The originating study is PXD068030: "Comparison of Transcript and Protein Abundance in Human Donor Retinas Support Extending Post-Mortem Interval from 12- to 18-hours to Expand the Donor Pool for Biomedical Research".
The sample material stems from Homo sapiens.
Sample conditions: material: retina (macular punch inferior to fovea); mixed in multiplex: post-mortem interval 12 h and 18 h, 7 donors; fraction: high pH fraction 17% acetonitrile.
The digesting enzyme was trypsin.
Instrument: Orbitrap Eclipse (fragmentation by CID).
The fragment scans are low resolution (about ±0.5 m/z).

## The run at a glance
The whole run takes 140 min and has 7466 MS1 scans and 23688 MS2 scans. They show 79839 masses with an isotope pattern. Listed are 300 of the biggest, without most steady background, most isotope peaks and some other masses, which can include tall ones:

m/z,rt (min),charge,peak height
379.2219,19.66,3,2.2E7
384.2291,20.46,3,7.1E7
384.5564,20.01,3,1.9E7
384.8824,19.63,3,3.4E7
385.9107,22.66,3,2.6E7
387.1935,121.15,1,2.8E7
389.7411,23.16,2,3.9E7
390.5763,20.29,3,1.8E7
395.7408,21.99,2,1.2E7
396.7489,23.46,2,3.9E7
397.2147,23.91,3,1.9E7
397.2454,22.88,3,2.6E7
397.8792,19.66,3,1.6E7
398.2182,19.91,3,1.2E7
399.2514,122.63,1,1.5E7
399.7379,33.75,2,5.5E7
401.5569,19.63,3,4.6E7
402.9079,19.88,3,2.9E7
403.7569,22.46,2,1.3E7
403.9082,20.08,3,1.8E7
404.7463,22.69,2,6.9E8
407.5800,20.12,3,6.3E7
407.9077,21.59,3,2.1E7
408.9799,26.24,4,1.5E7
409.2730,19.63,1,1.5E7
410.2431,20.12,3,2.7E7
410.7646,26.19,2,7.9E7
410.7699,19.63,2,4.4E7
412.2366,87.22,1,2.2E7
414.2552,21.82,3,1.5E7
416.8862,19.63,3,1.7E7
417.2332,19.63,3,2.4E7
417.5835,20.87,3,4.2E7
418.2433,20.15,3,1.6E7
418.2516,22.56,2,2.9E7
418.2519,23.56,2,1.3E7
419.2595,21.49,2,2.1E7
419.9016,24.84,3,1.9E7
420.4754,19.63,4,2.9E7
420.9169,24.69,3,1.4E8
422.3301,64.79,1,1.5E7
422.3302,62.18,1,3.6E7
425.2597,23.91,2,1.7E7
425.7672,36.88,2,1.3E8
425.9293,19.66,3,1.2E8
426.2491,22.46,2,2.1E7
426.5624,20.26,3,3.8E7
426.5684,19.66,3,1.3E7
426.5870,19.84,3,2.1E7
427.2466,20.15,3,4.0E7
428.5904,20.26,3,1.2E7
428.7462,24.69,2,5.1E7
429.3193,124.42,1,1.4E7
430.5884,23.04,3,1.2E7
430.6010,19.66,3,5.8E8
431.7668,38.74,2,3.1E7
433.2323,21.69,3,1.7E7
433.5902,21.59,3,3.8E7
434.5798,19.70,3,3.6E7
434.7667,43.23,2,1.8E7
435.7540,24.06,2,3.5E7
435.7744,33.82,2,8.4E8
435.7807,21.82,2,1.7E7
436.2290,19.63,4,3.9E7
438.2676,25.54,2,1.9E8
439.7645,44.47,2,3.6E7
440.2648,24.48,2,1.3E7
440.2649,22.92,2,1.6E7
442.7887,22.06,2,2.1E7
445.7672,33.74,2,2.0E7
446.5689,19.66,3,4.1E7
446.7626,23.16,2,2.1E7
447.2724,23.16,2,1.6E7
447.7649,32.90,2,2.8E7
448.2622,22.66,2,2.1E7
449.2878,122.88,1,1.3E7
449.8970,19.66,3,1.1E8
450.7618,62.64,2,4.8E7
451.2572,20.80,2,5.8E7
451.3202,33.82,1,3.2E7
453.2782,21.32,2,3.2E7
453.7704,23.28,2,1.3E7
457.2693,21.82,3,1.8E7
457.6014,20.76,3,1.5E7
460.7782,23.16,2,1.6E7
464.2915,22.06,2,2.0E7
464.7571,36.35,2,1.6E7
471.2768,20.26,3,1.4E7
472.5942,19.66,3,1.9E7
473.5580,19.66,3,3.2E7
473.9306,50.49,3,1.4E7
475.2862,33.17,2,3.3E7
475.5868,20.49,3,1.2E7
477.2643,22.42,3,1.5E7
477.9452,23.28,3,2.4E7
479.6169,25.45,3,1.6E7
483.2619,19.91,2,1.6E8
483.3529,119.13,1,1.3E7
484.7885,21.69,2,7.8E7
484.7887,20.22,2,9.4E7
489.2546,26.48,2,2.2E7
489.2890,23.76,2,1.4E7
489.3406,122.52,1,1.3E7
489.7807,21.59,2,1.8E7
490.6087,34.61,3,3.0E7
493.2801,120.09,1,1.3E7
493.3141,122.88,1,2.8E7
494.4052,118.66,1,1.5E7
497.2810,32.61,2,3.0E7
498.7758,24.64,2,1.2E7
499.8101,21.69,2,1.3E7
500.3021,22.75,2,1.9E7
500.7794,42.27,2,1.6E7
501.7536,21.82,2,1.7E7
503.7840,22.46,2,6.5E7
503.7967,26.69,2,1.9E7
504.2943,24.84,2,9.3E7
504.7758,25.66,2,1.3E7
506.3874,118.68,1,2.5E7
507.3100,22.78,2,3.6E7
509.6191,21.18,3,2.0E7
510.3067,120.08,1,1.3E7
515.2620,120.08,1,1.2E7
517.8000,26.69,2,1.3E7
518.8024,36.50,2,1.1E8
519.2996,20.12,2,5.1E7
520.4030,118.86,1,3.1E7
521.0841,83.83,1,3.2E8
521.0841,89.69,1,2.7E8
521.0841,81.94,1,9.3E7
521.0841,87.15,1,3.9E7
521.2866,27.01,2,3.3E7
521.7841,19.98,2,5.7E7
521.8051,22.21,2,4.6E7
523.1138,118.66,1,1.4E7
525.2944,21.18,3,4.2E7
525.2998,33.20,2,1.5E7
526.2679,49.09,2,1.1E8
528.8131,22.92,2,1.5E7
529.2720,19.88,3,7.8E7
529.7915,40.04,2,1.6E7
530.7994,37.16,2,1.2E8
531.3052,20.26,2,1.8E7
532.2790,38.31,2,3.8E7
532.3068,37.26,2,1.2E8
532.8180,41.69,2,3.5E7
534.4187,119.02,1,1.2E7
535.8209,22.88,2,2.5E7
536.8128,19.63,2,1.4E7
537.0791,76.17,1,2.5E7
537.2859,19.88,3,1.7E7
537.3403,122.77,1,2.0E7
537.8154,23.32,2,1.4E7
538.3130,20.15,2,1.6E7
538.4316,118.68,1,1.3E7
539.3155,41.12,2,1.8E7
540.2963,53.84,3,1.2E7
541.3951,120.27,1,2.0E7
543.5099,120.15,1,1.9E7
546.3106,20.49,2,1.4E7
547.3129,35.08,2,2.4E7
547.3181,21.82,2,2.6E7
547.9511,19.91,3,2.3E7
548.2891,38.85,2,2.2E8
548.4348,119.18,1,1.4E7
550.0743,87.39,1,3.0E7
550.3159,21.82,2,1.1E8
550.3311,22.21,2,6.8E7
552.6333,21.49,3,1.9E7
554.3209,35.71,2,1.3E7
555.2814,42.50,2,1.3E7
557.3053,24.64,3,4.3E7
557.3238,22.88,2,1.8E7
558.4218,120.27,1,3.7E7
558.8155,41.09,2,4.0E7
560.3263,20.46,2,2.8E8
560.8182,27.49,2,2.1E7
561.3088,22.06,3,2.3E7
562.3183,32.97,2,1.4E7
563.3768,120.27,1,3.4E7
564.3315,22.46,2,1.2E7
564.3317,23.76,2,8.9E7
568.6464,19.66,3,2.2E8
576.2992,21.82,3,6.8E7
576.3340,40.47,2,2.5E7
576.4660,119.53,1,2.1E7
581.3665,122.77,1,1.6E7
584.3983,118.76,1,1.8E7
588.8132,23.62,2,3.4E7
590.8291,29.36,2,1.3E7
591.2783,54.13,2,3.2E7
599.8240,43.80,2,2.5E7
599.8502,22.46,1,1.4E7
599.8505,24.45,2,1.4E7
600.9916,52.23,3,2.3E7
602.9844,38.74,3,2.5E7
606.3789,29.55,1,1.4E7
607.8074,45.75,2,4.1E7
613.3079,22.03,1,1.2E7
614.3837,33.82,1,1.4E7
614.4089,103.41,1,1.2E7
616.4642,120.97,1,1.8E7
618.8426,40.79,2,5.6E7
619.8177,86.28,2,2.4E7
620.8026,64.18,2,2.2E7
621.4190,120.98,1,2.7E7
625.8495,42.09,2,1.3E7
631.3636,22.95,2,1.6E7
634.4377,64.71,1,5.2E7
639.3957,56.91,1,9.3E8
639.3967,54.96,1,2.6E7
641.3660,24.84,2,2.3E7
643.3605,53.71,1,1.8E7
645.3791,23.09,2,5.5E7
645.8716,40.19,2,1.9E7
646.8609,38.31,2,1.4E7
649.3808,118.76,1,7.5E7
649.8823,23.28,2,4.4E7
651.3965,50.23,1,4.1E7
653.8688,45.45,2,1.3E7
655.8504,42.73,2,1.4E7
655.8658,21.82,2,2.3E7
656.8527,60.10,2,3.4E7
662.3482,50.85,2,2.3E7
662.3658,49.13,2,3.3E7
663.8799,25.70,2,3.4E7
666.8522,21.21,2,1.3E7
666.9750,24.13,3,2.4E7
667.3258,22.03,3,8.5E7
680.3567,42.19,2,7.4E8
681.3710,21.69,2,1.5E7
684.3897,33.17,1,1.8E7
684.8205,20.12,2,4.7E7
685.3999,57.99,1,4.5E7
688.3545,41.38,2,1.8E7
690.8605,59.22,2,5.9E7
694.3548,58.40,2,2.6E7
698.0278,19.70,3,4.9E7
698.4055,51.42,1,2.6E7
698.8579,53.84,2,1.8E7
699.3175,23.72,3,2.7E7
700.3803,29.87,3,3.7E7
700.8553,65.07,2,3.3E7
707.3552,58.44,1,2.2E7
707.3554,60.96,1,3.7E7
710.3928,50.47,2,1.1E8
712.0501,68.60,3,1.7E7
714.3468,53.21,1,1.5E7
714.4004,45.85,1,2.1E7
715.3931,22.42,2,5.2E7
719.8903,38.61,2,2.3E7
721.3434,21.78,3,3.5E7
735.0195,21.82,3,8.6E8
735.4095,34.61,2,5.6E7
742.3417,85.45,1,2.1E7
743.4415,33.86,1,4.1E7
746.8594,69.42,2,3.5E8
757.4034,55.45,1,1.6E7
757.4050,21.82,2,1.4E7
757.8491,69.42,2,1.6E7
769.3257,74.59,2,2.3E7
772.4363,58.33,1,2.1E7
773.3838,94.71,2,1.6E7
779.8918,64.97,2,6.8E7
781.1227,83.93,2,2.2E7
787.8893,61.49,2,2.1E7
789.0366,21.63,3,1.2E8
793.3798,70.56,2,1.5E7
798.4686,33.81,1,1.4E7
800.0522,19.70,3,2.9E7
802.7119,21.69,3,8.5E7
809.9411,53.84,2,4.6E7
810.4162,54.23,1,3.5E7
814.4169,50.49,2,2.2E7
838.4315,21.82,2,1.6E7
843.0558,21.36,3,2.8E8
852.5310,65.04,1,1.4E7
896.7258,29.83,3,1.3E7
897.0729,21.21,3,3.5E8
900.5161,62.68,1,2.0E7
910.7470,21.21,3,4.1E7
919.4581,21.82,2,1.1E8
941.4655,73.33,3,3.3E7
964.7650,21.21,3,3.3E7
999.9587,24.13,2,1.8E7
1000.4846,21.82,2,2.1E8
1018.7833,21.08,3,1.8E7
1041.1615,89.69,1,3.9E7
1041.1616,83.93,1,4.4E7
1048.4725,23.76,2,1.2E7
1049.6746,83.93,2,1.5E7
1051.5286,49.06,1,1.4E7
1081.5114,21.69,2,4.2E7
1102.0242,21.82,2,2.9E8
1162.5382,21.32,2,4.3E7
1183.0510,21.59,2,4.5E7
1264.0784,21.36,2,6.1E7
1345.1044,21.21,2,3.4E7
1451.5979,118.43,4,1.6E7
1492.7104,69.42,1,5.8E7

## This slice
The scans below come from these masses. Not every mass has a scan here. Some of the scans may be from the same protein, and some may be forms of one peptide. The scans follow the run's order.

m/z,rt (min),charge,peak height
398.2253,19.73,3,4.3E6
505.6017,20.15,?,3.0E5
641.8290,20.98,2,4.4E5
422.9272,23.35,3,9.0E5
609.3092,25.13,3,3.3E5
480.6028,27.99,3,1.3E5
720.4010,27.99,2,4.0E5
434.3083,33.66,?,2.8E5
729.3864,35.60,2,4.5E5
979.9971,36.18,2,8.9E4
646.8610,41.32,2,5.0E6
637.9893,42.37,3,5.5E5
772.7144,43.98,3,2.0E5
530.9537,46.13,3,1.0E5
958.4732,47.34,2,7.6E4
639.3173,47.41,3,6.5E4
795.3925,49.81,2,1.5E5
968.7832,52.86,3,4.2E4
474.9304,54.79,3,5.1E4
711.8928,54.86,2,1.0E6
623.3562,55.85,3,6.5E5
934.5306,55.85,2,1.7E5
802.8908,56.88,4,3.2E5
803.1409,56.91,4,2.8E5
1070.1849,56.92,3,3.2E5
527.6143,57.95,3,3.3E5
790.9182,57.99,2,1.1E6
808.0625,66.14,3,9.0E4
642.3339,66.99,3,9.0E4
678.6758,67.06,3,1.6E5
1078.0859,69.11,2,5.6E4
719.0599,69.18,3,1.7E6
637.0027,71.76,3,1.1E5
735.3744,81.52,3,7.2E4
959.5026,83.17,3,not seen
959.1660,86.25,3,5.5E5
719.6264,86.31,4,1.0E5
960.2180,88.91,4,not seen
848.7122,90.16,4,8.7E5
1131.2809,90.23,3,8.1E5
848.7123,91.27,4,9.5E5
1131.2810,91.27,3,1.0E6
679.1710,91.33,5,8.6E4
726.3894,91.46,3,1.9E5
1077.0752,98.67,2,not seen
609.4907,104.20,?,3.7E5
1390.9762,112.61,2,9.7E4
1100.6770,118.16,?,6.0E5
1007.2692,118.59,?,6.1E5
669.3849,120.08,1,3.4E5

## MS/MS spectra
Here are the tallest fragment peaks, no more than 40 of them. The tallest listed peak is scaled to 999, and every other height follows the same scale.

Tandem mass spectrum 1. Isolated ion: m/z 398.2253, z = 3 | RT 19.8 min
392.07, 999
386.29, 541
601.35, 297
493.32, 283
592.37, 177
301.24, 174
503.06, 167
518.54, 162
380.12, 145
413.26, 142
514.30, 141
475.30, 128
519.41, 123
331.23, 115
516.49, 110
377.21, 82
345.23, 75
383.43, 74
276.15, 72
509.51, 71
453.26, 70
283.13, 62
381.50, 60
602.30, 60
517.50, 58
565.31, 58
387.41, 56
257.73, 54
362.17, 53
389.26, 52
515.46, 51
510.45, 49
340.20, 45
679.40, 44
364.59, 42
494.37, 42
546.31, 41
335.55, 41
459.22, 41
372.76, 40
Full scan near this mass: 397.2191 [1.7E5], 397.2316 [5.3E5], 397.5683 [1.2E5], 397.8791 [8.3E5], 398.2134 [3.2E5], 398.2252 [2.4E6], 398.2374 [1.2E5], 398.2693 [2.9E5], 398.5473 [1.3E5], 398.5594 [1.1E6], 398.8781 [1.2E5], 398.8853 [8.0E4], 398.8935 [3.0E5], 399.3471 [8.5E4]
Best hit: (tmtpro)-TSVSTHTR, very high
Peaks accounted for: y2 (276.15); y3 (413.26); y4 (514.30); y5 (601.35); y5++ (301.24); b2 (493.32); b3 (592.37); b4 (679.40); b4++ (340.20); b2-H2O (475.30); b4-H2O++ (331.23); parent-H2O+++ (392.07); b2 isotope (494.37); y4 isotope (515.46); y5 isotope (602.30)

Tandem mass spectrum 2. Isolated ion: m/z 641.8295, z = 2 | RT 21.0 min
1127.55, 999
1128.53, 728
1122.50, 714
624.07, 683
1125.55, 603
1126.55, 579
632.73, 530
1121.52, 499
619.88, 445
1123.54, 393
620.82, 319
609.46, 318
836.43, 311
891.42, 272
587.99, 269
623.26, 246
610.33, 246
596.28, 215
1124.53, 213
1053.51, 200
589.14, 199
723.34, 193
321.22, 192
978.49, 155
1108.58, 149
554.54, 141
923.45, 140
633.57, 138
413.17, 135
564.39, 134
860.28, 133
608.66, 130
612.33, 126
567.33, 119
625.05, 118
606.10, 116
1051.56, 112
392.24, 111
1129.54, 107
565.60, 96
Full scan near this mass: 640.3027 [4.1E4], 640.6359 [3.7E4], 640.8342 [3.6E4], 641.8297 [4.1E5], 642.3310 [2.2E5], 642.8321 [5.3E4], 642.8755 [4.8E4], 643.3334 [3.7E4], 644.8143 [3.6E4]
Best hit: (tmtpro)-SGGGC(cam)ISQGR, high
Peaks accounted for: y9 (891.42); b1 (392.24); b5 (723.34); b6 (836.43); b7 (923.45); b8 (1051.56); b9 (1108.58); parent-H2O++ (632.73)

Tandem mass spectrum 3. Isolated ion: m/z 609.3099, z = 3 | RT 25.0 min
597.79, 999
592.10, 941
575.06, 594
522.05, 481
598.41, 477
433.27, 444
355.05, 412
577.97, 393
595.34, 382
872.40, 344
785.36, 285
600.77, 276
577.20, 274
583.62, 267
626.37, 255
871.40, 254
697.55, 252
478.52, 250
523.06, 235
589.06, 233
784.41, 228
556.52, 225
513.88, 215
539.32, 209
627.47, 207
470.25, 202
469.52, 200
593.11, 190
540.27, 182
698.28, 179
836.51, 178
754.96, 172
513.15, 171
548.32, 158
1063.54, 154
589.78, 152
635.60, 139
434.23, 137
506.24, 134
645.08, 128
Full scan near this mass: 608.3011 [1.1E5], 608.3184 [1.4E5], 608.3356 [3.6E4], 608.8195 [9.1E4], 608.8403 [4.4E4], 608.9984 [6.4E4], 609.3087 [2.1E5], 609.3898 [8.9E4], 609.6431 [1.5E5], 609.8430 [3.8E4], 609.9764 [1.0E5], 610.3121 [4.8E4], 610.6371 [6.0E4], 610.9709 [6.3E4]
Best hit: (tmtpro)-GAPPGN(deam)RSSASGYGSR, low or (tmtpro)-GAPPGNR(cit)SSASGYGSR, very low
The site of the modification is ambiguous.
Peaks accounted for (first sequence): y5 (539.32); y6 (626.37); y8 (784.41); y9 (871.40); y14++ (697.55); b7++ (478.52); b8++ (522.05); b9-H2O++ (556.52); b11-H2O++ (635.60); b2 or y13+++ (433.27); b10++ or y12++ (600.77)

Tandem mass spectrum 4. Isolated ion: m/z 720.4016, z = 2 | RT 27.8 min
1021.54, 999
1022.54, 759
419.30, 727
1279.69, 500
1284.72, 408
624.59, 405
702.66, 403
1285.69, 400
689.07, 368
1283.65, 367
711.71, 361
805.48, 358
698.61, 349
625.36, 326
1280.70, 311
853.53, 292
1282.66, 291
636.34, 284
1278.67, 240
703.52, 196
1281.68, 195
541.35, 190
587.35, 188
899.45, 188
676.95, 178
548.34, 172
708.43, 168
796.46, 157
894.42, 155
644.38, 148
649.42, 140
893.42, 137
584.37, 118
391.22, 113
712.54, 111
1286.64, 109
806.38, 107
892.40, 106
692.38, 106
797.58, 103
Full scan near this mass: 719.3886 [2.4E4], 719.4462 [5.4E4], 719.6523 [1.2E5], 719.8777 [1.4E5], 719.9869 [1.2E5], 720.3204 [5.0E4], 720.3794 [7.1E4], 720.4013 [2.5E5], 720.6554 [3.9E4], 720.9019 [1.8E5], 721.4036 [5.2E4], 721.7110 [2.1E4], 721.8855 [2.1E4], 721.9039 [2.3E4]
Best hit: (tmtpro)-NPAGPSAPATPR, high
Peaks accounted for: y5 (541.35); y8 (796.46); y9 (853.53); y11 (1021.54); b1 (419.30); b3 (587.35); b4 (644.38); b7 (899.45); a1 (391.22); parent-H2O++ (711.71); y8 isotope (797.58); y11 isotope (1022.54)

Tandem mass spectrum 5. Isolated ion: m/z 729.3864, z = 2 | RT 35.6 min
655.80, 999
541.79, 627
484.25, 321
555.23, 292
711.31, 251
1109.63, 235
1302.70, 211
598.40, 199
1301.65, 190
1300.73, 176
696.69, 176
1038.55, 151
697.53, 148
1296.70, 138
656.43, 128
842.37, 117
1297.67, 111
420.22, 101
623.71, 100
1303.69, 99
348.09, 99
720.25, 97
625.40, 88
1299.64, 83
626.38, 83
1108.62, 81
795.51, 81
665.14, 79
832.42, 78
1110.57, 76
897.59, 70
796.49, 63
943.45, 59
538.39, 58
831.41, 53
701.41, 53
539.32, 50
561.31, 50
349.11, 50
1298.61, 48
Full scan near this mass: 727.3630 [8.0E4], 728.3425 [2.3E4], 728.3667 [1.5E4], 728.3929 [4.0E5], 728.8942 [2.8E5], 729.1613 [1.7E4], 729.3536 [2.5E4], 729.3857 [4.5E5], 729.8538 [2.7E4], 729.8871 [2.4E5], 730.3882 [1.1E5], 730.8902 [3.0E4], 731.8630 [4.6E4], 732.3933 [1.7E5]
Best hit: no peptide assigned

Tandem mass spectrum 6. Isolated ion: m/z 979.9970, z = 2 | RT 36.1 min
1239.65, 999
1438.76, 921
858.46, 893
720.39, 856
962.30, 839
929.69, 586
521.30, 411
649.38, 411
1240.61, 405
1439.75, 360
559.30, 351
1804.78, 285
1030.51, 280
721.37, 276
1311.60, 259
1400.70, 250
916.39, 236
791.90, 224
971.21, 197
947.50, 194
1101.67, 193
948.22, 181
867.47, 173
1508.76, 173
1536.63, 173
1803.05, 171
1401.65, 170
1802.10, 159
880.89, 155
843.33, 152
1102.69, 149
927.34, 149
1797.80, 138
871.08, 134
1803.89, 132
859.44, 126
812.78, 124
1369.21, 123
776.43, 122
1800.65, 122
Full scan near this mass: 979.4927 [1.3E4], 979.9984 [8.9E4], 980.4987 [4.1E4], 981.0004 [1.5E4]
Best hit: (tmtpro)-TDGAAPNVAPSDVGGGGGR, high
Peaks accounted for: y7 (559.30); y10 (858.46); y11 (929.69); y14 (1239.65); y17 (1438.76); b2 (521.30); b4 (649.38); b5 (720.39); b8 (1030.51); b9 (1101.67); b12 (1400.70); parent-H2O++ (971.21); b5 isotope (721.37); y10 isotope (859.44); b9 isotope (1102.69); y14 isotope (1240.61); b12 isotope (1401.65); y17 isotope (1439.75)

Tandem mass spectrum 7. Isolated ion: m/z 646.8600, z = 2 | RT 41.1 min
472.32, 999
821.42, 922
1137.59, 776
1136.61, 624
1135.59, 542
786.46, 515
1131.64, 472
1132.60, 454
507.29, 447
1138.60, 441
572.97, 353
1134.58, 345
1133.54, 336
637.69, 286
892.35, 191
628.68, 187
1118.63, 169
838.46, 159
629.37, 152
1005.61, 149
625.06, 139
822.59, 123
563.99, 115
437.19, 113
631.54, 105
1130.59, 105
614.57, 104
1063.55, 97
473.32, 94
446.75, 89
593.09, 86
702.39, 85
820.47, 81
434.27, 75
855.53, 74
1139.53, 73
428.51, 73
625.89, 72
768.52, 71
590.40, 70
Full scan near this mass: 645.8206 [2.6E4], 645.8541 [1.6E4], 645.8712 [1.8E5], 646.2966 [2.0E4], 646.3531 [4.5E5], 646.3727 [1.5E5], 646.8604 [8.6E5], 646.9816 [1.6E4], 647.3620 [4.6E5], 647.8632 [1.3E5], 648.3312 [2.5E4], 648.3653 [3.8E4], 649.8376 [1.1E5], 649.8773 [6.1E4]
Best hit: (tmtpro)-SDQADAILR, very high
Peaks accounted for: y4 (472.32); y7 (786.46); b2 (507.29); b5 (821.42); b6 (892.35); b7 (1005.61); b8 (1118.63); y7-H2O (768.52); parent-H2O++ (637.69); y4 isotope (473.32); b5 isotope (822.59)

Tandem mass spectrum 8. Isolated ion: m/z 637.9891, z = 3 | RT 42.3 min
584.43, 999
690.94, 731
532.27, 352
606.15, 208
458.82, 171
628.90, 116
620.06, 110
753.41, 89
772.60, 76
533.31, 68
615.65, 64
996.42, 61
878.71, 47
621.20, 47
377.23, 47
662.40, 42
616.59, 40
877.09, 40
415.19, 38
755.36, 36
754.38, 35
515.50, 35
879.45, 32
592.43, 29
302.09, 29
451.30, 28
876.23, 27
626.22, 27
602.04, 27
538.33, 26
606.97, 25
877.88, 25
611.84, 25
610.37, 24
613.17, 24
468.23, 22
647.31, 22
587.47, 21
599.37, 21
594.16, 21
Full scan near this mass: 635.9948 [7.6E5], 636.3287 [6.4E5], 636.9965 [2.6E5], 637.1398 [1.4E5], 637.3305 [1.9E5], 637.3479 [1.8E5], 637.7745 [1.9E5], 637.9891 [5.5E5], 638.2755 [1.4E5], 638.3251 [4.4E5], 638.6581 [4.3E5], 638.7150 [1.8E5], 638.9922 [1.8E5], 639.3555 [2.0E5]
Best hit: (tmtpro)-ARPATDSFDDYPPR, very low
Peaks accounted for: y4 (532.27); y5 (647.31); y8 (996.42); b6++ (458.82); b11++ (772.60); y12++ or b10++ (690.94); y4 isotope (533.31)

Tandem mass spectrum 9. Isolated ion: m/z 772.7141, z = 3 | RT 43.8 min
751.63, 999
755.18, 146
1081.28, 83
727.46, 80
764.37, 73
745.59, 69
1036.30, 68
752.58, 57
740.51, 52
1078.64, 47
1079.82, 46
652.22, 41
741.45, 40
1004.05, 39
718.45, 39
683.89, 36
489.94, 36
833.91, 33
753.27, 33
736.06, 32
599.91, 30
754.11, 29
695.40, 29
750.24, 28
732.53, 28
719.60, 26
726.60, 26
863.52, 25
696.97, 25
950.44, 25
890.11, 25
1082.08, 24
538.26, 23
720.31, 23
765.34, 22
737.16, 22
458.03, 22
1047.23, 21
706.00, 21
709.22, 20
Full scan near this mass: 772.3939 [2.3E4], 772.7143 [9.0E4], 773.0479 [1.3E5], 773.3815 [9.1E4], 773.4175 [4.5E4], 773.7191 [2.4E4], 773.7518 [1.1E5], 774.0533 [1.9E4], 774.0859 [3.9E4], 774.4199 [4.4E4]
Best hit: (tmtpro)-RPM(ox)SGEYGPASVPEYEAR, high
Peaks accounted for: y4 (538.26); y6 (764.37); y7 (863.52); y8 (950.44); b10++ (683.89); b11++ (727.46); b14++ (890.11); y6 isotope (765.34)

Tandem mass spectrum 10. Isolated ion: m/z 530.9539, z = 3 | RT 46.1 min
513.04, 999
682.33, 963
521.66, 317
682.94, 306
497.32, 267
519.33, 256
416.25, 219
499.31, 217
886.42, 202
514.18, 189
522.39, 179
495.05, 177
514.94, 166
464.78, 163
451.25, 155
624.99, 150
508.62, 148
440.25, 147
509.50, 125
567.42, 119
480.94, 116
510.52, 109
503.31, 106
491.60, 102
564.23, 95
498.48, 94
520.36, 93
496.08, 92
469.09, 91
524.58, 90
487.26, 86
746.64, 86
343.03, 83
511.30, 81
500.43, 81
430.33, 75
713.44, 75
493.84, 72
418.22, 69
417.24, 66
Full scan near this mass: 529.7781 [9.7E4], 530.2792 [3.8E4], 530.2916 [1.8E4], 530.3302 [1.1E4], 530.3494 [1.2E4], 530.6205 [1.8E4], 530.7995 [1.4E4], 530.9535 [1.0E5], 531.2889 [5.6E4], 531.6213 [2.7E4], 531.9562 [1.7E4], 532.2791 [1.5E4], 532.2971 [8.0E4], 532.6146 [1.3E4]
Best hit: unknown

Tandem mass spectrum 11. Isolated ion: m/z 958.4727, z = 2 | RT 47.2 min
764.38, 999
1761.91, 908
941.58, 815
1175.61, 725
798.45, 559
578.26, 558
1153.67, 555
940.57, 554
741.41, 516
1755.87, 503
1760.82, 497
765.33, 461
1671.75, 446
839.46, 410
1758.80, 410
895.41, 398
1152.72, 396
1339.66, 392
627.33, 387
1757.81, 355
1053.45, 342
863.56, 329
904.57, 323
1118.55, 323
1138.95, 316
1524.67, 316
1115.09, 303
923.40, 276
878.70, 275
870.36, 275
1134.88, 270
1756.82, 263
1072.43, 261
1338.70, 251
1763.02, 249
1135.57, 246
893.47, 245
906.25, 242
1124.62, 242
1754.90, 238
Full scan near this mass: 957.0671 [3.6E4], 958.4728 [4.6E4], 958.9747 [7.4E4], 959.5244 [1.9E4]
Best hit: (tmtpro)-SGEYGPASVPEYEAR, very high
Peaks accounted for: y6 (764.38); y7 (863.56); y10 (1118.55); y11 (1175.61); y12 (1338.70); y14 (1524.67); b3 (578.26); b4 (741.41); b5 (798.45); b6 (895.41); b8 (1053.45); b9 (1152.72); b9-NH3 (1135.57); a9 (1124.62); y6 isotope (765.33)

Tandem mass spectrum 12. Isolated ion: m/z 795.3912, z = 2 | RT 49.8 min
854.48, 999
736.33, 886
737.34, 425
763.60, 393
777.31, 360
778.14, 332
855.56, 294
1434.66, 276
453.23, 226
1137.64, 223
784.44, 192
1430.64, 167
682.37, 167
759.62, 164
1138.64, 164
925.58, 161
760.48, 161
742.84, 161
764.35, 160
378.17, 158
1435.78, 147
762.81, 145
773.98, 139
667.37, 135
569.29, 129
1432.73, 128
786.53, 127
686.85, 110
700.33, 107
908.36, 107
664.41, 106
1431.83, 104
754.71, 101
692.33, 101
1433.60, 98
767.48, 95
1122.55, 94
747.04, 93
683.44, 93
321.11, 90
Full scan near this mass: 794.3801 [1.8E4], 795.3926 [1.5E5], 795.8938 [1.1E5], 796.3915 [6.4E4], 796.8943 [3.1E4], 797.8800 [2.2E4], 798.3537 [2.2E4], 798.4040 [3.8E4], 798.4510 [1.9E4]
Best hit: (tmtpro)-YTLGDAPDYDR, very high
Peaks accounted for: y3 (453.23); y6 (736.33); y8 (908.36); y10 (1122.55); b2 (569.29); b3 (682.37); b5 (854.48); b6 (925.58); b8 (1137.64); b3-H2O (664.41); parent-H2O++ (786.53); b3 isotope (683.44); y6 isotope (737.34); b5 isotope (855.56); b8 isotope (1138.64)

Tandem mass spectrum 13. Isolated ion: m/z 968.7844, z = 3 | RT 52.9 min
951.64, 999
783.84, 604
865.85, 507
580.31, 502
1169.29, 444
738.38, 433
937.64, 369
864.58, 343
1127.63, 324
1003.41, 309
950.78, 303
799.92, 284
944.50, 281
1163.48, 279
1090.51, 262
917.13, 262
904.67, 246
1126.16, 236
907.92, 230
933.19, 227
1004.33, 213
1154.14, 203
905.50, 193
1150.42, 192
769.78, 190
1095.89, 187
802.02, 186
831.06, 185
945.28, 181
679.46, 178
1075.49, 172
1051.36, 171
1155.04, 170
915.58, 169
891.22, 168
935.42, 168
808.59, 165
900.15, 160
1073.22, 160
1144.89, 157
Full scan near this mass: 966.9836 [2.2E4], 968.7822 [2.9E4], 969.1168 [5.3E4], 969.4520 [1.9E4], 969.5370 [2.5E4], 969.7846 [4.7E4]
Best hit: NQSEEQSEASSEQLDQFTQSAEK(tmtpro), high
Peaks accounted for: y2 (580.31); y4 (738.38); y9++ (679.46); y11++ (799.92); y12++ (864.58); y13++ (907.92); y14++ (951.64); y16++ (1051.36); b9 (1003.41); b10 (1090.51); b20++ (1127.63); b21++ (1163.48); b21-H2O++ (1154.14); b9 isotope (1004.33)

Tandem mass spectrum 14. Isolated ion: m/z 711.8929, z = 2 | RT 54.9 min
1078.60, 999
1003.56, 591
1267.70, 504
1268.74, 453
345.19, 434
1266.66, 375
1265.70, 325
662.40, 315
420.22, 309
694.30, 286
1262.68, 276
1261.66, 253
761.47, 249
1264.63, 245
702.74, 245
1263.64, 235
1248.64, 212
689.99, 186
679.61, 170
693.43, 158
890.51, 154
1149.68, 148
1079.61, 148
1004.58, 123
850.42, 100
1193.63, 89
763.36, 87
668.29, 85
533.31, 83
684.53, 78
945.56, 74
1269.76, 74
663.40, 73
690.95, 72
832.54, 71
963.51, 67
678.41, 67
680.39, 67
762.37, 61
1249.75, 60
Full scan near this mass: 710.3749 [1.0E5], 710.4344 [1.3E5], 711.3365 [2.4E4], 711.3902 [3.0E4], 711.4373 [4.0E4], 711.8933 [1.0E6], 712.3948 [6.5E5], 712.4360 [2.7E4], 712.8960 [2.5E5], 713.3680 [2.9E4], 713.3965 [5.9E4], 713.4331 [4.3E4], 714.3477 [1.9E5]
Best hit: (tmtpro)-DIETSLDAVR, very high
Peaks accounted for: y3 (345.19); y7 (761.47); y8 (890.51); y9 (1003.56); b1 (420.22); b2 (533.31); b3 (662.40); b4 (763.36); b5 (850.42); b6 (963.51); b7 (1078.60); b8 (1149.68); b9 (1248.64); b5-H2O (832.54); b6-H2O (945.56); parent-H2O++ (702.74); b3 isotope (663.40); y7 isotope (762.37); y9 isotope (1004.58); b7 isotope (1079.61); b9 isotope (1249.75)

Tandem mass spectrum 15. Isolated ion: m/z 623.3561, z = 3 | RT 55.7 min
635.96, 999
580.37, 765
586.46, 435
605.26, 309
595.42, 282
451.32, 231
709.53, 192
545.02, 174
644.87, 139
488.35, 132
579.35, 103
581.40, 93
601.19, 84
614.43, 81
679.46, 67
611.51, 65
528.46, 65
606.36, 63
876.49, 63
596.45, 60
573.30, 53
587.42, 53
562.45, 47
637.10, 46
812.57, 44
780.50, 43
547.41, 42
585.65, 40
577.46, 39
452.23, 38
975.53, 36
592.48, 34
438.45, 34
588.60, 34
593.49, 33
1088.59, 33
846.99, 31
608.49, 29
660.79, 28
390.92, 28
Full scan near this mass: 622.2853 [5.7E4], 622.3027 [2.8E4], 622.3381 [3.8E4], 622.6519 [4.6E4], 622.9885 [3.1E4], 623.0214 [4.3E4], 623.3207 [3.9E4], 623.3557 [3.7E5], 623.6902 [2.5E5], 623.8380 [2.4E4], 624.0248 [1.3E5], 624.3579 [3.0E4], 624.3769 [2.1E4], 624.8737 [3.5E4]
Best hit: (tmtpro)-EPDTEVITVEK(tmtpro), very high
Peaks accounted for: y1 (451.32); y2 (580.37); y3 (679.46); y4 (780.50); y4++ (390.92); b5 (876.49); b6 (975.53); b7 (1088.59); b7++ (545.02); b8++ (595.42); b9++ (644.87); b10++ (709.53); y2-H2O (562.45); b8-H2O++ (586.46); b9-H2O++ (635.96); y1 isotope (452.23); y2 isotope (581.40)

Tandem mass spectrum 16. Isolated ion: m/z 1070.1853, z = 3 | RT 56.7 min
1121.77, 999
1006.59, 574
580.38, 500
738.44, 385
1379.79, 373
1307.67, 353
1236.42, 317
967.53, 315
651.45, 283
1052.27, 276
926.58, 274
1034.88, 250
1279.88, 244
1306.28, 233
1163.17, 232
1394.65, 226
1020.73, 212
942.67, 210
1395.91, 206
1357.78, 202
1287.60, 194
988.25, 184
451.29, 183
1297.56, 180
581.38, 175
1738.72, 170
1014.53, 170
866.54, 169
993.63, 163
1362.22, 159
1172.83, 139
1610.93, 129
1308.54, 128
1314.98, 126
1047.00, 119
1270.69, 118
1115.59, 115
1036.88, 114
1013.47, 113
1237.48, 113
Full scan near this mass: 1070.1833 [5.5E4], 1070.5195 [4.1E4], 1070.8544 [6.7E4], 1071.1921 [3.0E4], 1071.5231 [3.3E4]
Relative to scan 13, the neutral mass is about 304.20 Da heavier. Shared peaks include that scan's y2 and y4. Shifted by that mass, divided by the ion's charge: scan 13's b9 to 1307.67, b10 to 1394.65, b20++ to 1279.88.
Best hit: (tmtpro)-NQSEEQSEASSEQLDQFTQSAEK(tmtpro), very high
Peaks accounted for: y1 (451.29); y2 (580.38); y3 (651.45); y4 (738.44); y5 (866.54); y6 (967.53); y9 (1357.78); y22++ (1395.91); b9 (1307.67); b10 (1394.65); b13 (1738.72); b14++ (926.58); b17++ (1121.77); b19++ (1236.42); b20++ (1279.88); b21++ (1314.98); b22++ (1379.79); y14-H2O++ (942.67); b18-H2O++ (1163.17); b20-H2O++ (1270.69); b21-H2O++ (1306.28); y2 isotope (581.38); b9 isotope (1308.54)

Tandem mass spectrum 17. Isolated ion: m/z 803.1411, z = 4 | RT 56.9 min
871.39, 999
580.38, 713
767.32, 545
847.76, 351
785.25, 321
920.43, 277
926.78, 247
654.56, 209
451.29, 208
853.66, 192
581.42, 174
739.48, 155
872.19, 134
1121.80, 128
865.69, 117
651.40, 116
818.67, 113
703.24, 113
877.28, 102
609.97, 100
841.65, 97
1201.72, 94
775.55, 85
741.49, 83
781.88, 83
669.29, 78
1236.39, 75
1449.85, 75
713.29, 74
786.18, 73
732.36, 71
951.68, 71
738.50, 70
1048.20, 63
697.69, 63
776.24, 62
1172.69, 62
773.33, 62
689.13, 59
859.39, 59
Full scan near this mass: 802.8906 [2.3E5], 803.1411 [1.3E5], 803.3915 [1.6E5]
Best hit: (tmtpro)-NQSEEQSEASSEQLDQFTQSAEK(tmtpro) selected as M+1, high
Peaks accounted for: y1 (451.29); y2 (580.38); y3 (651.40); y4 (738.50); y14++ (951.68); b9++ (654.56); b11++ (741.49); b14++ (926.78); b16++ (1048.20); b17++ (1121.80); b11-H2O++ (732.36); y2 isotope (581.42)

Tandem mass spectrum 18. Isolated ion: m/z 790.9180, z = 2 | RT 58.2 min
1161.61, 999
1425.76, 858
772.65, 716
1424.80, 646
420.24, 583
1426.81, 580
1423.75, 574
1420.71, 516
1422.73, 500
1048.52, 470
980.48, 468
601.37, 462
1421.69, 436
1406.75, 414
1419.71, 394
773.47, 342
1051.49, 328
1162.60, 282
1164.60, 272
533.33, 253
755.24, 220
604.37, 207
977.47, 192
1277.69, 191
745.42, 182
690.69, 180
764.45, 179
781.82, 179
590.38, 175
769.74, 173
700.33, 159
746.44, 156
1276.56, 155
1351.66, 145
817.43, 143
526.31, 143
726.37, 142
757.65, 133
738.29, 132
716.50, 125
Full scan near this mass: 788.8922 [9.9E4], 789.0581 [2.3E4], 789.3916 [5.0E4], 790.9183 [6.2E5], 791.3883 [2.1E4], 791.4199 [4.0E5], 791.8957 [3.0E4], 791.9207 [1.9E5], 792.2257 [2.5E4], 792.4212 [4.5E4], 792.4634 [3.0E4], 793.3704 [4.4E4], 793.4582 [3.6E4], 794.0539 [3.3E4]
Best hit: (tmtpro)-DIAC(cam)SEALLER, very high
Peaks accounted for: y5 (601.37); y7 (817.43); y8 (977.47); y9 (1048.52); y10 (1161.61); b1 (420.24); b2 (533.33); b3 (604.37); b4 (764.45); b6 (980.48); b7 (1051.49); b8 (1164.60); b9 (1277.69); b10 (1406.75); parent-H2O++ (781.82); y10 isotope (1162.60)

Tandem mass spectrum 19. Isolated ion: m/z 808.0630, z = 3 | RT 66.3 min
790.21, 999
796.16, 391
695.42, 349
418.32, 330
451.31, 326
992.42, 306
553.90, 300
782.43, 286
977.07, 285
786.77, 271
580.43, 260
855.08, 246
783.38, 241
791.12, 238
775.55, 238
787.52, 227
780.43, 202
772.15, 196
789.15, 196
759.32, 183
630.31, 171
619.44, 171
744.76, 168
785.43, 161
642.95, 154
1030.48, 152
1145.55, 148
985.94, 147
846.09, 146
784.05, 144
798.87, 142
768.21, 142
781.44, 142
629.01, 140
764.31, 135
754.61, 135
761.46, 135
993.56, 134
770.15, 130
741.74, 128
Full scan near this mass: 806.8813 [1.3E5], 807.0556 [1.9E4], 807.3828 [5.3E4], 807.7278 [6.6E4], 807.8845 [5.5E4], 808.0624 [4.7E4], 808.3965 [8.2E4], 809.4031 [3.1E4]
Best hit: (tmtpro)-IPDSEM(ox)LMDEGTSDEK(tmtpro) selected as M+1, moderate or (tmtpro)-IPDSEMLM(ox)DEGTSDEK(tmtpro) selected as M+1, very low
The site of the modification is ambiguous.
Peaks accounted for (first sequence): y1 (451.31); y2 (580.43); y3 (695.42); y4 (782.43); b1 (418.32); b3 (630.31); b7++ (553.90); b8++ (619.44); b11++ (770.15); b15++ (985.94); b13-H2O++ (855.08); b15-H2O++ (977.07)

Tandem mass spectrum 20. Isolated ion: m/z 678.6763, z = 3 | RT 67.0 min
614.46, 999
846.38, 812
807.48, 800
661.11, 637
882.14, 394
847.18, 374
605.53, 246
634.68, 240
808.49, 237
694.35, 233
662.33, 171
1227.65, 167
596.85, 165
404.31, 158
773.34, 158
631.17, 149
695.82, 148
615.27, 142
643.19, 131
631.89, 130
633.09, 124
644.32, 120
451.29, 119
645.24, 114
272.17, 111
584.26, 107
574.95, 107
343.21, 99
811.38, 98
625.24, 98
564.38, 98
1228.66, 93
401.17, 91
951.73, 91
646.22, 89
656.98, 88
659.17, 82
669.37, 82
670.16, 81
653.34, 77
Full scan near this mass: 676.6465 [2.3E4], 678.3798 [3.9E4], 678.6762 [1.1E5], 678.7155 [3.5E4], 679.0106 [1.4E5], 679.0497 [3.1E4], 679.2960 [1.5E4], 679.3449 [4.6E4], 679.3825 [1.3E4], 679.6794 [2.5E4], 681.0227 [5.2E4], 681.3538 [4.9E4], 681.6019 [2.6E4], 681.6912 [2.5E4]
Best hit: (tmtpro)-NFQLPEDLEDQEPR, very high
Peaks accounted for: y2 (272.17); y3 (401.17); y5 (644.32); y6 (773.34); y10 (1227.65); y10++ (614.46); b3 (694.35); b4 (807.48); b7++ (574.95); b9++ (695.82); b12++ (882.14); y10 isotope (1228.66)

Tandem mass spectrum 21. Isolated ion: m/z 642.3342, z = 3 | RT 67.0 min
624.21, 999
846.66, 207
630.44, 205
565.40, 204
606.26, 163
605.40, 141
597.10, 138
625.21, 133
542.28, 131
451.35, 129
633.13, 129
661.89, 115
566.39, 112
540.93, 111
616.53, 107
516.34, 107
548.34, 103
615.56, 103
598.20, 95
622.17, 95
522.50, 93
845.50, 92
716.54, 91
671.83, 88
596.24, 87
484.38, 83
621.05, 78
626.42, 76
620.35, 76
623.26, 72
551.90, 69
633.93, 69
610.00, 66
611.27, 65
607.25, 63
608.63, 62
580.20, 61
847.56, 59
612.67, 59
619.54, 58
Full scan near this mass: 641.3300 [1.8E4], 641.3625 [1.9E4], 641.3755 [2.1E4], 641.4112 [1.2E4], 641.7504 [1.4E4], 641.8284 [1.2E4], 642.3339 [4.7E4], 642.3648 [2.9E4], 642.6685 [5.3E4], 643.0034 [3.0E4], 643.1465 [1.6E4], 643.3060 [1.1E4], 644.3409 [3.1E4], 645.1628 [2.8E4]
Best hit: LDNLM(ox)LELDGTENK(tmtpro), moderate
Peaks accounted for: y1 (451.35); y2 (565.40); y7++ (540.93); y8++ (605.40); y9++ (661.89); b6 (716.54); b7 (845.50); b11++ (616.53); y2-NH3 (548.34)

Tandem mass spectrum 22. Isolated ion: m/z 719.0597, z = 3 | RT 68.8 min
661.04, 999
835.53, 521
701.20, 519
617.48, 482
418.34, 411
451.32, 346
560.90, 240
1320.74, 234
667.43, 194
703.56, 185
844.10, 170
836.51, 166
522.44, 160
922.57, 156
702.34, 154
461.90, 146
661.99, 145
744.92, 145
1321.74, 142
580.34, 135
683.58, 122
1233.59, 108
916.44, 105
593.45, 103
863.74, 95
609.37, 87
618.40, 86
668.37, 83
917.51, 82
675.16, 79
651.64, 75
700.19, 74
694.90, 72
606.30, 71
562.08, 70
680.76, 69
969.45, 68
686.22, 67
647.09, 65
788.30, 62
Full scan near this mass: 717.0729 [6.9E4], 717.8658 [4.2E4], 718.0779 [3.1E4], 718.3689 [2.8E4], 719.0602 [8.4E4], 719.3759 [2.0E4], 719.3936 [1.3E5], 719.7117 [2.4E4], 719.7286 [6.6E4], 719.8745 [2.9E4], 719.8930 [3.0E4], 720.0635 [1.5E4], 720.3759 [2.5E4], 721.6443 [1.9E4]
Best hit: (tmtpro)-EESLVEELSPASEK(tmtpro), high
Peaks accounted for: y1 (451.32); y2 (580.34); y3 (667.43); y5 (835.53); y5++ (418.34); y6 (922.57); y6++ (461.90); b7++ (560.90); b8 (1233.59); b8++ (617.48); b9 (1320.74); b9++ (661.04); b13-H2O++ (844.10); y3 isotope (668.37); y5 isotope (836.51); b9 isotope (1321.74)

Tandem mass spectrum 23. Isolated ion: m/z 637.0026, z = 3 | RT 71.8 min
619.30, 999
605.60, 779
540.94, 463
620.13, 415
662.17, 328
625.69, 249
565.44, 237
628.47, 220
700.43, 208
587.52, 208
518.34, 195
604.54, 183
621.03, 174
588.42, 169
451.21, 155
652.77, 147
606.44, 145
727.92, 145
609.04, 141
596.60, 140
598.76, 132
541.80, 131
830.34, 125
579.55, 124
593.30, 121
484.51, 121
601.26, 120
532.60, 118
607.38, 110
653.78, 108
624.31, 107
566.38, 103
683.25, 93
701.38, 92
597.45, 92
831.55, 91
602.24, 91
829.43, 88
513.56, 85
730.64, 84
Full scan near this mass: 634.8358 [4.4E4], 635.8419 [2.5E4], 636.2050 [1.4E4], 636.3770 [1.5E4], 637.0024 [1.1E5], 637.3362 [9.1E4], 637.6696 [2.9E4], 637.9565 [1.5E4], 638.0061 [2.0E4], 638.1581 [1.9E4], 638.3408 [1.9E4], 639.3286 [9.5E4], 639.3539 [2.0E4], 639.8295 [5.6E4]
Best hit: LDNLMLELDGTENK(tmtpro), low
Peaks accounted for: y1 (451.21); y2 (565.44); y7++ (540.94); y8++ (605.60); y9++ (662.17); b6 (700.43); b7 (829.43); y2 isotope (566.38); b6 isotope (701.38)

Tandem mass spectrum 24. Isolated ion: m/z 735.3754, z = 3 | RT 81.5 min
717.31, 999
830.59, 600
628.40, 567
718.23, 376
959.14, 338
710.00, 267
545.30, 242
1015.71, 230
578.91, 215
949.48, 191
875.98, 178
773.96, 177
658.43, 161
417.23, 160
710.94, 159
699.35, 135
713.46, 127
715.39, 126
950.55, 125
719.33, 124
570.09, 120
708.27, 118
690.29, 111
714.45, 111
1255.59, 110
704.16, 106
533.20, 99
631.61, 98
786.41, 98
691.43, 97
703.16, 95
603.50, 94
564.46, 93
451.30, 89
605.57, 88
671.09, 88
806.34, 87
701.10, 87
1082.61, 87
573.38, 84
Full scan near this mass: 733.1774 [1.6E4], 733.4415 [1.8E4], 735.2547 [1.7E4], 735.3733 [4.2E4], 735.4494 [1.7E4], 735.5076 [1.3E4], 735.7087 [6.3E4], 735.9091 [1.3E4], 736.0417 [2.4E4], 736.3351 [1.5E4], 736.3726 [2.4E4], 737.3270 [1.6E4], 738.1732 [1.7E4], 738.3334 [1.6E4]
Best hit: (tmtpro)-DSYLEEDVYQLQELR, high
Peaks accounted for: y3 (417.23); y4 (545.30); y5 (658.43); y6 (786.41); y7 (949.48); b7++ (578.91); b8 (1255.59); b8++ (628.40); b9++ (710.00); b10++ (773.96); b11++ (830.59); b13++ (959.14); b14++ (1015.71); y9-H2O++ (573.38); y7 isotope (950.55)

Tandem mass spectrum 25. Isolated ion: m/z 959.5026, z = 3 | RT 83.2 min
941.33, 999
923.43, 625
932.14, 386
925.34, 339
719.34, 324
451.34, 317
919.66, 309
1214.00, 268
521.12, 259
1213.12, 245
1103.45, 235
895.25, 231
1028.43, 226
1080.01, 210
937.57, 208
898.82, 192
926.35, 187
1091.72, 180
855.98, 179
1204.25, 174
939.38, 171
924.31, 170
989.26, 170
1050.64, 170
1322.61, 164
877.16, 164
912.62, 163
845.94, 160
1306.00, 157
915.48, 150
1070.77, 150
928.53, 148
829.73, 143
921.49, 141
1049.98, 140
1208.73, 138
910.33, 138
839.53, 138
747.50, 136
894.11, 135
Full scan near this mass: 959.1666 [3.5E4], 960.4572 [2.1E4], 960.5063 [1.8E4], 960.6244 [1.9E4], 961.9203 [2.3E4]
Best hit: (tmtpro)-TSLITEEEDSTSEVLDEELK(tmtpro) selected as M+1, moderate
Peaks accounted for: y1 (451.34); y5 (937.57); y6 (1050.64); y15++ (1028.43); b4 (719.34); b9 (1322.61); b19++ (1213.12); b19-H2O++ (1204.25)

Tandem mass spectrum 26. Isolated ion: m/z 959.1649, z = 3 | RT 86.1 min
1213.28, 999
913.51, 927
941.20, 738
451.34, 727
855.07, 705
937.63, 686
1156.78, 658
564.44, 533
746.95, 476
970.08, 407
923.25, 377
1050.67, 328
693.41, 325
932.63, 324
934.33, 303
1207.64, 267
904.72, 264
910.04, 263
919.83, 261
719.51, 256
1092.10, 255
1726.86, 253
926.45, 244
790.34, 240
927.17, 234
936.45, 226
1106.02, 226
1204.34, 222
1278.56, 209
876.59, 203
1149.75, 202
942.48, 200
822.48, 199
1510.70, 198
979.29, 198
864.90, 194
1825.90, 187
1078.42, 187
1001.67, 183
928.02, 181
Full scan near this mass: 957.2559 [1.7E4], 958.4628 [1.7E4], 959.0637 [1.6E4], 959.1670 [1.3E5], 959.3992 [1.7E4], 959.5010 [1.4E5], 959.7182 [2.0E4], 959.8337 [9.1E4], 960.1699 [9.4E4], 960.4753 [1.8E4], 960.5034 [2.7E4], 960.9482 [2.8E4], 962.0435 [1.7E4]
Best hit: (tmtpro)-TSLITEEEDSTSEVLDEELK(tmtpro), very high
Peaks accounted for: y1 (451.34); y2 (564.44); y3 (693.41); y4 (822.48); y5 (937.63); y6 (1050.67); y7 (1149.75); y8 (1278.56); b4 (719.51); b8 (1207.64); b11 (1510.70); b13 (1726.86); b14 (1825.90); b14++ (913.51); b15++ (970.08); b17++ (1092.10); b18++ (1156.78); b19++ (1213.28); b11-H2O++ (746.95); b12-H2O++ (790.34); b13-H2O++ (855.07); b14-H2O++ (904.72); b19-H2O++ (1204.34)

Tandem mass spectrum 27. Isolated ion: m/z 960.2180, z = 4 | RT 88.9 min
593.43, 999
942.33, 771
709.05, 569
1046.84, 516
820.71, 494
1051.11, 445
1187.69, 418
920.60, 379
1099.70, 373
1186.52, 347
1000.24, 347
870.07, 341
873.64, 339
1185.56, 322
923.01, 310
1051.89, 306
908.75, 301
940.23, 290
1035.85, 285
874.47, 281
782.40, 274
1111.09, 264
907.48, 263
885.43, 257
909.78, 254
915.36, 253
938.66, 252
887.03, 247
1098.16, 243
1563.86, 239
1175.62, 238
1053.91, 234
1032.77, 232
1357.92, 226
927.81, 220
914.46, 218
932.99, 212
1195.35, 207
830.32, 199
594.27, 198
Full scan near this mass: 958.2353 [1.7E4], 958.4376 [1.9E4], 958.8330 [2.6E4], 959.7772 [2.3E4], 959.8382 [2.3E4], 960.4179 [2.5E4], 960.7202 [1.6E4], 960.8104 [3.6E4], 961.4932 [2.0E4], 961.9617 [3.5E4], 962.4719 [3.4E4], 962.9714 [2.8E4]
Best hit: (tmtpro)-LGLGIDEDEVAAEEPN(deam)AAVPDEIPPLEGDEDASR, very low or (tmtpro)-LGLGIDEDEVAAEEPNAAVPDEIPPLEGDEDASR selected as M+1, very low
Peaks accounted for (first sequence): y11 (1185.56); y11++ (593.43); y15++ (820.71); y16++ (870.07); y20++ (1046.84); b6 (873.64); b11++ (709.05)

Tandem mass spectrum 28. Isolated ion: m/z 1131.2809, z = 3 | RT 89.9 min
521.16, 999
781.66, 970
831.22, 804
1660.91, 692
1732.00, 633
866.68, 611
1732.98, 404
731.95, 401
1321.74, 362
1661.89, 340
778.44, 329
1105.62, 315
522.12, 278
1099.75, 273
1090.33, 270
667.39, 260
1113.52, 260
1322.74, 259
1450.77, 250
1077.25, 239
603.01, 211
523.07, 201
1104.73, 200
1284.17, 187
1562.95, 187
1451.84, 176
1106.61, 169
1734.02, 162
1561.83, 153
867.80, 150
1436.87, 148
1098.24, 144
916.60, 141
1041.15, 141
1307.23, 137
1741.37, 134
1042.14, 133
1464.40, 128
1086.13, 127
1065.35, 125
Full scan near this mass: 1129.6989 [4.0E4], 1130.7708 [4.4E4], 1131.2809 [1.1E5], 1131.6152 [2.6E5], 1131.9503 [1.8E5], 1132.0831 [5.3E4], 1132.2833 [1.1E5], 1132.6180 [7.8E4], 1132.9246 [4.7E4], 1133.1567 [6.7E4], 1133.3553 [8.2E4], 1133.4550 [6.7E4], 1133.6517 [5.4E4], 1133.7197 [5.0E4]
Best hit: (tmtpro)-AATTEPTEVEEVVPALEPTETLLSEK(tmtpro), high
Peaks accounted for: y3 (667.39); y9 (1321.74); y10 (1450.77); y13 (1732.00); y13++ (866.68); b5 (778.44); b8 (1105.62); b9++ (603.01); b11++ (731.95); b12 (1561.83); b13 (1660.91); b13++ (831.22); y24-H2O++ (1464.40); y9 isotope (1322.74); y10 isotope (1451.84); b13 isotope (1661.89); y13 isotope (1732.98)

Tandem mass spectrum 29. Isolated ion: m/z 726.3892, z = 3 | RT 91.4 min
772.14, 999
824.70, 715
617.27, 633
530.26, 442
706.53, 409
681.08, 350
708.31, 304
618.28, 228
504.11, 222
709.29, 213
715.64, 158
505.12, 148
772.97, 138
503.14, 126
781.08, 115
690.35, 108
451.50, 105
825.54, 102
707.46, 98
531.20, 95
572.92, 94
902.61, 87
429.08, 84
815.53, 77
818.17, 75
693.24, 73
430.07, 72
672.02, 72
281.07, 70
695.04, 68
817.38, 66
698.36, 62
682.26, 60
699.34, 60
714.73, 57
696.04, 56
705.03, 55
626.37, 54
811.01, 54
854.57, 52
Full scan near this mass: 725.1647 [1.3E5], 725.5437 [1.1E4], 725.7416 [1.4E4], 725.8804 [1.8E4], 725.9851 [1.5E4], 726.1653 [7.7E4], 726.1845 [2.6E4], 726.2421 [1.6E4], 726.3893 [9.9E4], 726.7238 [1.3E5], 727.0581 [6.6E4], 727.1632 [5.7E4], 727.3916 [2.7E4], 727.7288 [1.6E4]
Best hit: (tmtpro)-LEELILEDTSLSPEER, high
Peaks accounted for: y4 (530.26); y5 (617.27); y7 (817.38); y12++ (695.04); b5 (902.61); b9++ (681.08); b11++ (781.08); b12++ (824.70); b9-H2O++ (672.02); b10-H2O++ (715.64); b11-H2O++ (772.14); b12-H2O++ (815.53); y10-H2O++ or b7++ (572.92); y4 isotope (531.20); y5 isotope (618.28)

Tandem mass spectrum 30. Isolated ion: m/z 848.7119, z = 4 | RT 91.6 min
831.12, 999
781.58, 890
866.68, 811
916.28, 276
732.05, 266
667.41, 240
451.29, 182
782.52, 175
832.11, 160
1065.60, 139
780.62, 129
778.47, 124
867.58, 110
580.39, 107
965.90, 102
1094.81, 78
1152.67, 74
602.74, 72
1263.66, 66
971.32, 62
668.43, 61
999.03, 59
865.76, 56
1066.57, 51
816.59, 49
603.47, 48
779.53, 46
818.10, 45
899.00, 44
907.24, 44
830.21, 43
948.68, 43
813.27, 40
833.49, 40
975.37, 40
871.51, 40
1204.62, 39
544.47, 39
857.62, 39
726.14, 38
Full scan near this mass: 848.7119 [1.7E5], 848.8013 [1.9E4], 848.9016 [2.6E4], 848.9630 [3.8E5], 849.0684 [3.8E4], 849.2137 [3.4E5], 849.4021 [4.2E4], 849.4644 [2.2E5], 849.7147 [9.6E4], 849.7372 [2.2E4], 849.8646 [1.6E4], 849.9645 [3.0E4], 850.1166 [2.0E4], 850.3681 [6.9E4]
The same neutral mass as scan 28, at another charge, but 2 min later. Shared peaks include that scan's b5, b11++, b13++, y3 and y13++.
Best hit: (tmtpro)-AATTEPTEVEEVVPALEPTETLLSEK(tmtpro), high
Peaks accounted for: y1 (451.29); y2 (580.39); y3 (667.41); y4 (780.62); y10++ (726.14); y12++ (818.10); y13++ (866.68); y14++ (916.28); y15++ (965.90); y17++ (1094.81); b5 (778.47); b9 (1204.62); b11++ (732.05); b12++ (781.58); b13++ (831.12); y3 isotope (668.43); b5 isotope (779.53)

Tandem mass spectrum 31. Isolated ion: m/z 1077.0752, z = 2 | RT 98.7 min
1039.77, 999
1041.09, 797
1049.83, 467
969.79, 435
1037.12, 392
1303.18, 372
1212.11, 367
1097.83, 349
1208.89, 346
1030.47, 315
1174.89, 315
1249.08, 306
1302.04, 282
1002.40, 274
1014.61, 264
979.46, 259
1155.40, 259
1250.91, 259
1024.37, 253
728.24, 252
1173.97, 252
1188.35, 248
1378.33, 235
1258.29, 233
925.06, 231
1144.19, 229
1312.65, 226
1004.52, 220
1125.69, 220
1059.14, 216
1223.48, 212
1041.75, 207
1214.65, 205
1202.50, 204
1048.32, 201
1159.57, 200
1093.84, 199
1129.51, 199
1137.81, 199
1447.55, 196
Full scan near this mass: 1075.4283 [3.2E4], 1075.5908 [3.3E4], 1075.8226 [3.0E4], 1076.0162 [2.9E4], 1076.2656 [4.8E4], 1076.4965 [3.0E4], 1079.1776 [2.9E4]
Best hit: unidentified

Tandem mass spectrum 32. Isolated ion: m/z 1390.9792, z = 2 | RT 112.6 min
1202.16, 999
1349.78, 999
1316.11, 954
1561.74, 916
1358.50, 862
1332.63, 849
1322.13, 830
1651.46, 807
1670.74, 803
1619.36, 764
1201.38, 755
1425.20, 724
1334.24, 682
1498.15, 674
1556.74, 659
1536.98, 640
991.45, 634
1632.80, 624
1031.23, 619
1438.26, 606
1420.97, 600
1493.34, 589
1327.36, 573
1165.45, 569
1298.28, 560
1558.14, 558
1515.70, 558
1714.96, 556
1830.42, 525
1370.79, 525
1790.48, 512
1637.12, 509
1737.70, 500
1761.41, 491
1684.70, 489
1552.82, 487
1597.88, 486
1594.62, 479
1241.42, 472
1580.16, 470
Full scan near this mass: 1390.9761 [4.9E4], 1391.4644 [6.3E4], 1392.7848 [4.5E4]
Best hit: no confident match

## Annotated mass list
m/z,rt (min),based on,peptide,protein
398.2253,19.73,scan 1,(tmtpro)-TSVSTHTR,FAM169A
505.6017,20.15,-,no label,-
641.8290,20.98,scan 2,(tmtpro)-SGGGC(cam)ISQGR,FN3KRP
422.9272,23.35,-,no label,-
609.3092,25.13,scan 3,(tmtpro)-GAPPGN(deam)RSSASGYGSR (uncertain),"SLTM, if the peptide is right"
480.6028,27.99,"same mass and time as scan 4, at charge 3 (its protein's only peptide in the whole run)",(tmtpro)-NPAGPSAPATPR,SLC6A13 (rests on one peptide)
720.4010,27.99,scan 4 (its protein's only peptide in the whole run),(tmtpro)-NPAGPSAPATPR,SLC6A13 (rests on one peptide)
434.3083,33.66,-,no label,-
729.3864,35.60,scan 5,no label,-
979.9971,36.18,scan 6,(tmtpro)-TDGAAPNVAPSDVGGGGGR,CNTN1
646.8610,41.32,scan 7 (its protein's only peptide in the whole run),(tmtpro)-SDQADAILR,IMPG2 (rests on one peptide)
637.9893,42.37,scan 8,(tmtpro)-ARPATDSFDDYPPR (only a guess),"EIF4B, if the peptide is right"
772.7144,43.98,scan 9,(tmtpro)-RPM(ox)SGEYGPASVPEYEAR,FAM169A
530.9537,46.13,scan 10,no label,-
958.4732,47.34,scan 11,(tmtpro)-SGEYGPASVPEYEAR,FAM169A
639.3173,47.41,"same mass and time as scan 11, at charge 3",(tmtpro)-SGEYGPASVPEYEAR,FAM169A
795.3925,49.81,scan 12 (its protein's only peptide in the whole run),(tmtpro)-YTLGDAPDYDR,GSTM5 (rests on one peptide)
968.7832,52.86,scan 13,NQSEEQSEASSEQLDQFTQSAEK(tmtpro),FAM169A
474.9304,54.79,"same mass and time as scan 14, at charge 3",(tmtpro)-DIETSLDAVR,ABCA4
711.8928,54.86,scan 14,(tmtpro)-DIETSLDAVR,ABCA4
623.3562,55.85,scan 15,(tmtpro)-EPDTEVITVEK(tmtpro),BCL2L13
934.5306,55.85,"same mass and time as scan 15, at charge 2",(tmtpro)-EPDTEVITVEK(tmtpro),BCL2L13
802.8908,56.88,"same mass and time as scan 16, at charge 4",(tmtpro)-NQSEEQSEASSEQLDQFTQSAEK(tmtpro),FAM169A
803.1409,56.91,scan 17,(tmtpro)-NQSEEQSEASSEQLDQFTQSAEK(tmtpro) selected as M+1,FAM169A
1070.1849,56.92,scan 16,(tmtpro)-NQSEEQSEASSEQLDQFTQSAEK(tmtpro),FAM169A
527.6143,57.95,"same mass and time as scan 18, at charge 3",(tmtpro)-DIAC(cam)SEALLER,ABCA4
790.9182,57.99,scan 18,(tmtpro)-DIAC(cam)SEALLER,ABCA4
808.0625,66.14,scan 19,(tmtpro)-IPDSEM(ox)LMDEGTSDEK(tmtpro) selected as M+1 (site uncertain),FAM169A
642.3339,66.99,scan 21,LDNLM(ox)LELDGTENK(tmtpro) (uncertain),"ENO2, if the peptide is right"
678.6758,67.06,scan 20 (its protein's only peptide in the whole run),(tmtpro)-NFQLPEDLEDQEPR,NXNL1 (rests on one peptide)
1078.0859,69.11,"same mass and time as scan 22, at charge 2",(tmtpro)-EESLVEELSPASEK(tmtpro),BCL2L13
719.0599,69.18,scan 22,(tmtpro)-EESLVEELSPASEK(tmtpro),BCL2L13
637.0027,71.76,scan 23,LDNLMLELDGTENK(tmtpro) (uncertain),"ENO2, if the peptide is right"
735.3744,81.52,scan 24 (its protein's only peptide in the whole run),(tmtpro)-DSYLEEDVYQLQELR,MTCL1 (rests on one peptide)
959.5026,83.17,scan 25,(tmtpro)-TSLITEEEDSTSEVLDEELK(tmtpro) selected as M+1 (uncertain),"FAM169A, if the peptide is right"
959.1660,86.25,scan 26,(tmtpro)-TSLITEEEDSTSEVLDEELK(tmtpro),FAM169A
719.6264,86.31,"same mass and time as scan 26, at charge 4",(tmtpro)-TSLITEEEDSTSEVLDEELK(tmtpro),FAM169A
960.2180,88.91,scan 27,(tmtpro)-LGLGIDEDEVAAEEPN(deam)AAVPDEIPPLEGDEDASR (only a guess),"HSP90AB1, if the peptide is right"
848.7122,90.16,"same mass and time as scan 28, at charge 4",(tmtpro)-AATTEPTEVEEVVPALEPTETLLSEK(tmtpro),BCL2L13
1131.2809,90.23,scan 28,(tmtpro)-AATTEPTEVEEVVPALEPTETLLSEK(tmtpro),BCL2L13
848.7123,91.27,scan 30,(tmtpro)-AATTEPTEVEEVVPALEPTETLLSEK(tmtpro),BCL2L13
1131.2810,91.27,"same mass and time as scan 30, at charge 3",(tmtpro)-AATTEPTEVEEVVPALEPTETLLSEK(tmtpro),BCL2L13
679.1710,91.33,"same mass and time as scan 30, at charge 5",(tmtpro)-AATTEPTEVEEVVPALEPTETLLSEK(tmtpro),BCL2L13
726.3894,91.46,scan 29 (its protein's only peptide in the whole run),(tmtpro)-LEELILEDTSLSPEER,NAA25 (rests on one peptide)
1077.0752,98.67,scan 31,no label,-
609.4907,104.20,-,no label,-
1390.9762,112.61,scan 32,no label,-
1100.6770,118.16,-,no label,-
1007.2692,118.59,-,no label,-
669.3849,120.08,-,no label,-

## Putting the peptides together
- Scans 1, 9, 11, 13, 16, 17, 19 and 26: 6 peptides of Soluble lamin-associated protein of 75 kDa (FAM169A, Q9Y6X4). These scans cover residues 275-292, 322-329, 438-457, 492-507 and 609-631 of its 670 residues. Scan 25 may belong here too.
- Scans 14 and 18: 2 peptides of Retinal-specific phospholipid-transporting ATPase ABCA4 (ABCA4, P78363). These scans cover residues 202-212 and 993-1002 of its 2273 residues.
- Scans 15, 22, 28 and 30: 3 peptides of Bcl-2-like protein 13 (BCL2L13, Q9BXK5). These scans cover residues 359-369, 387-412 and 418-431 of its 485 residues.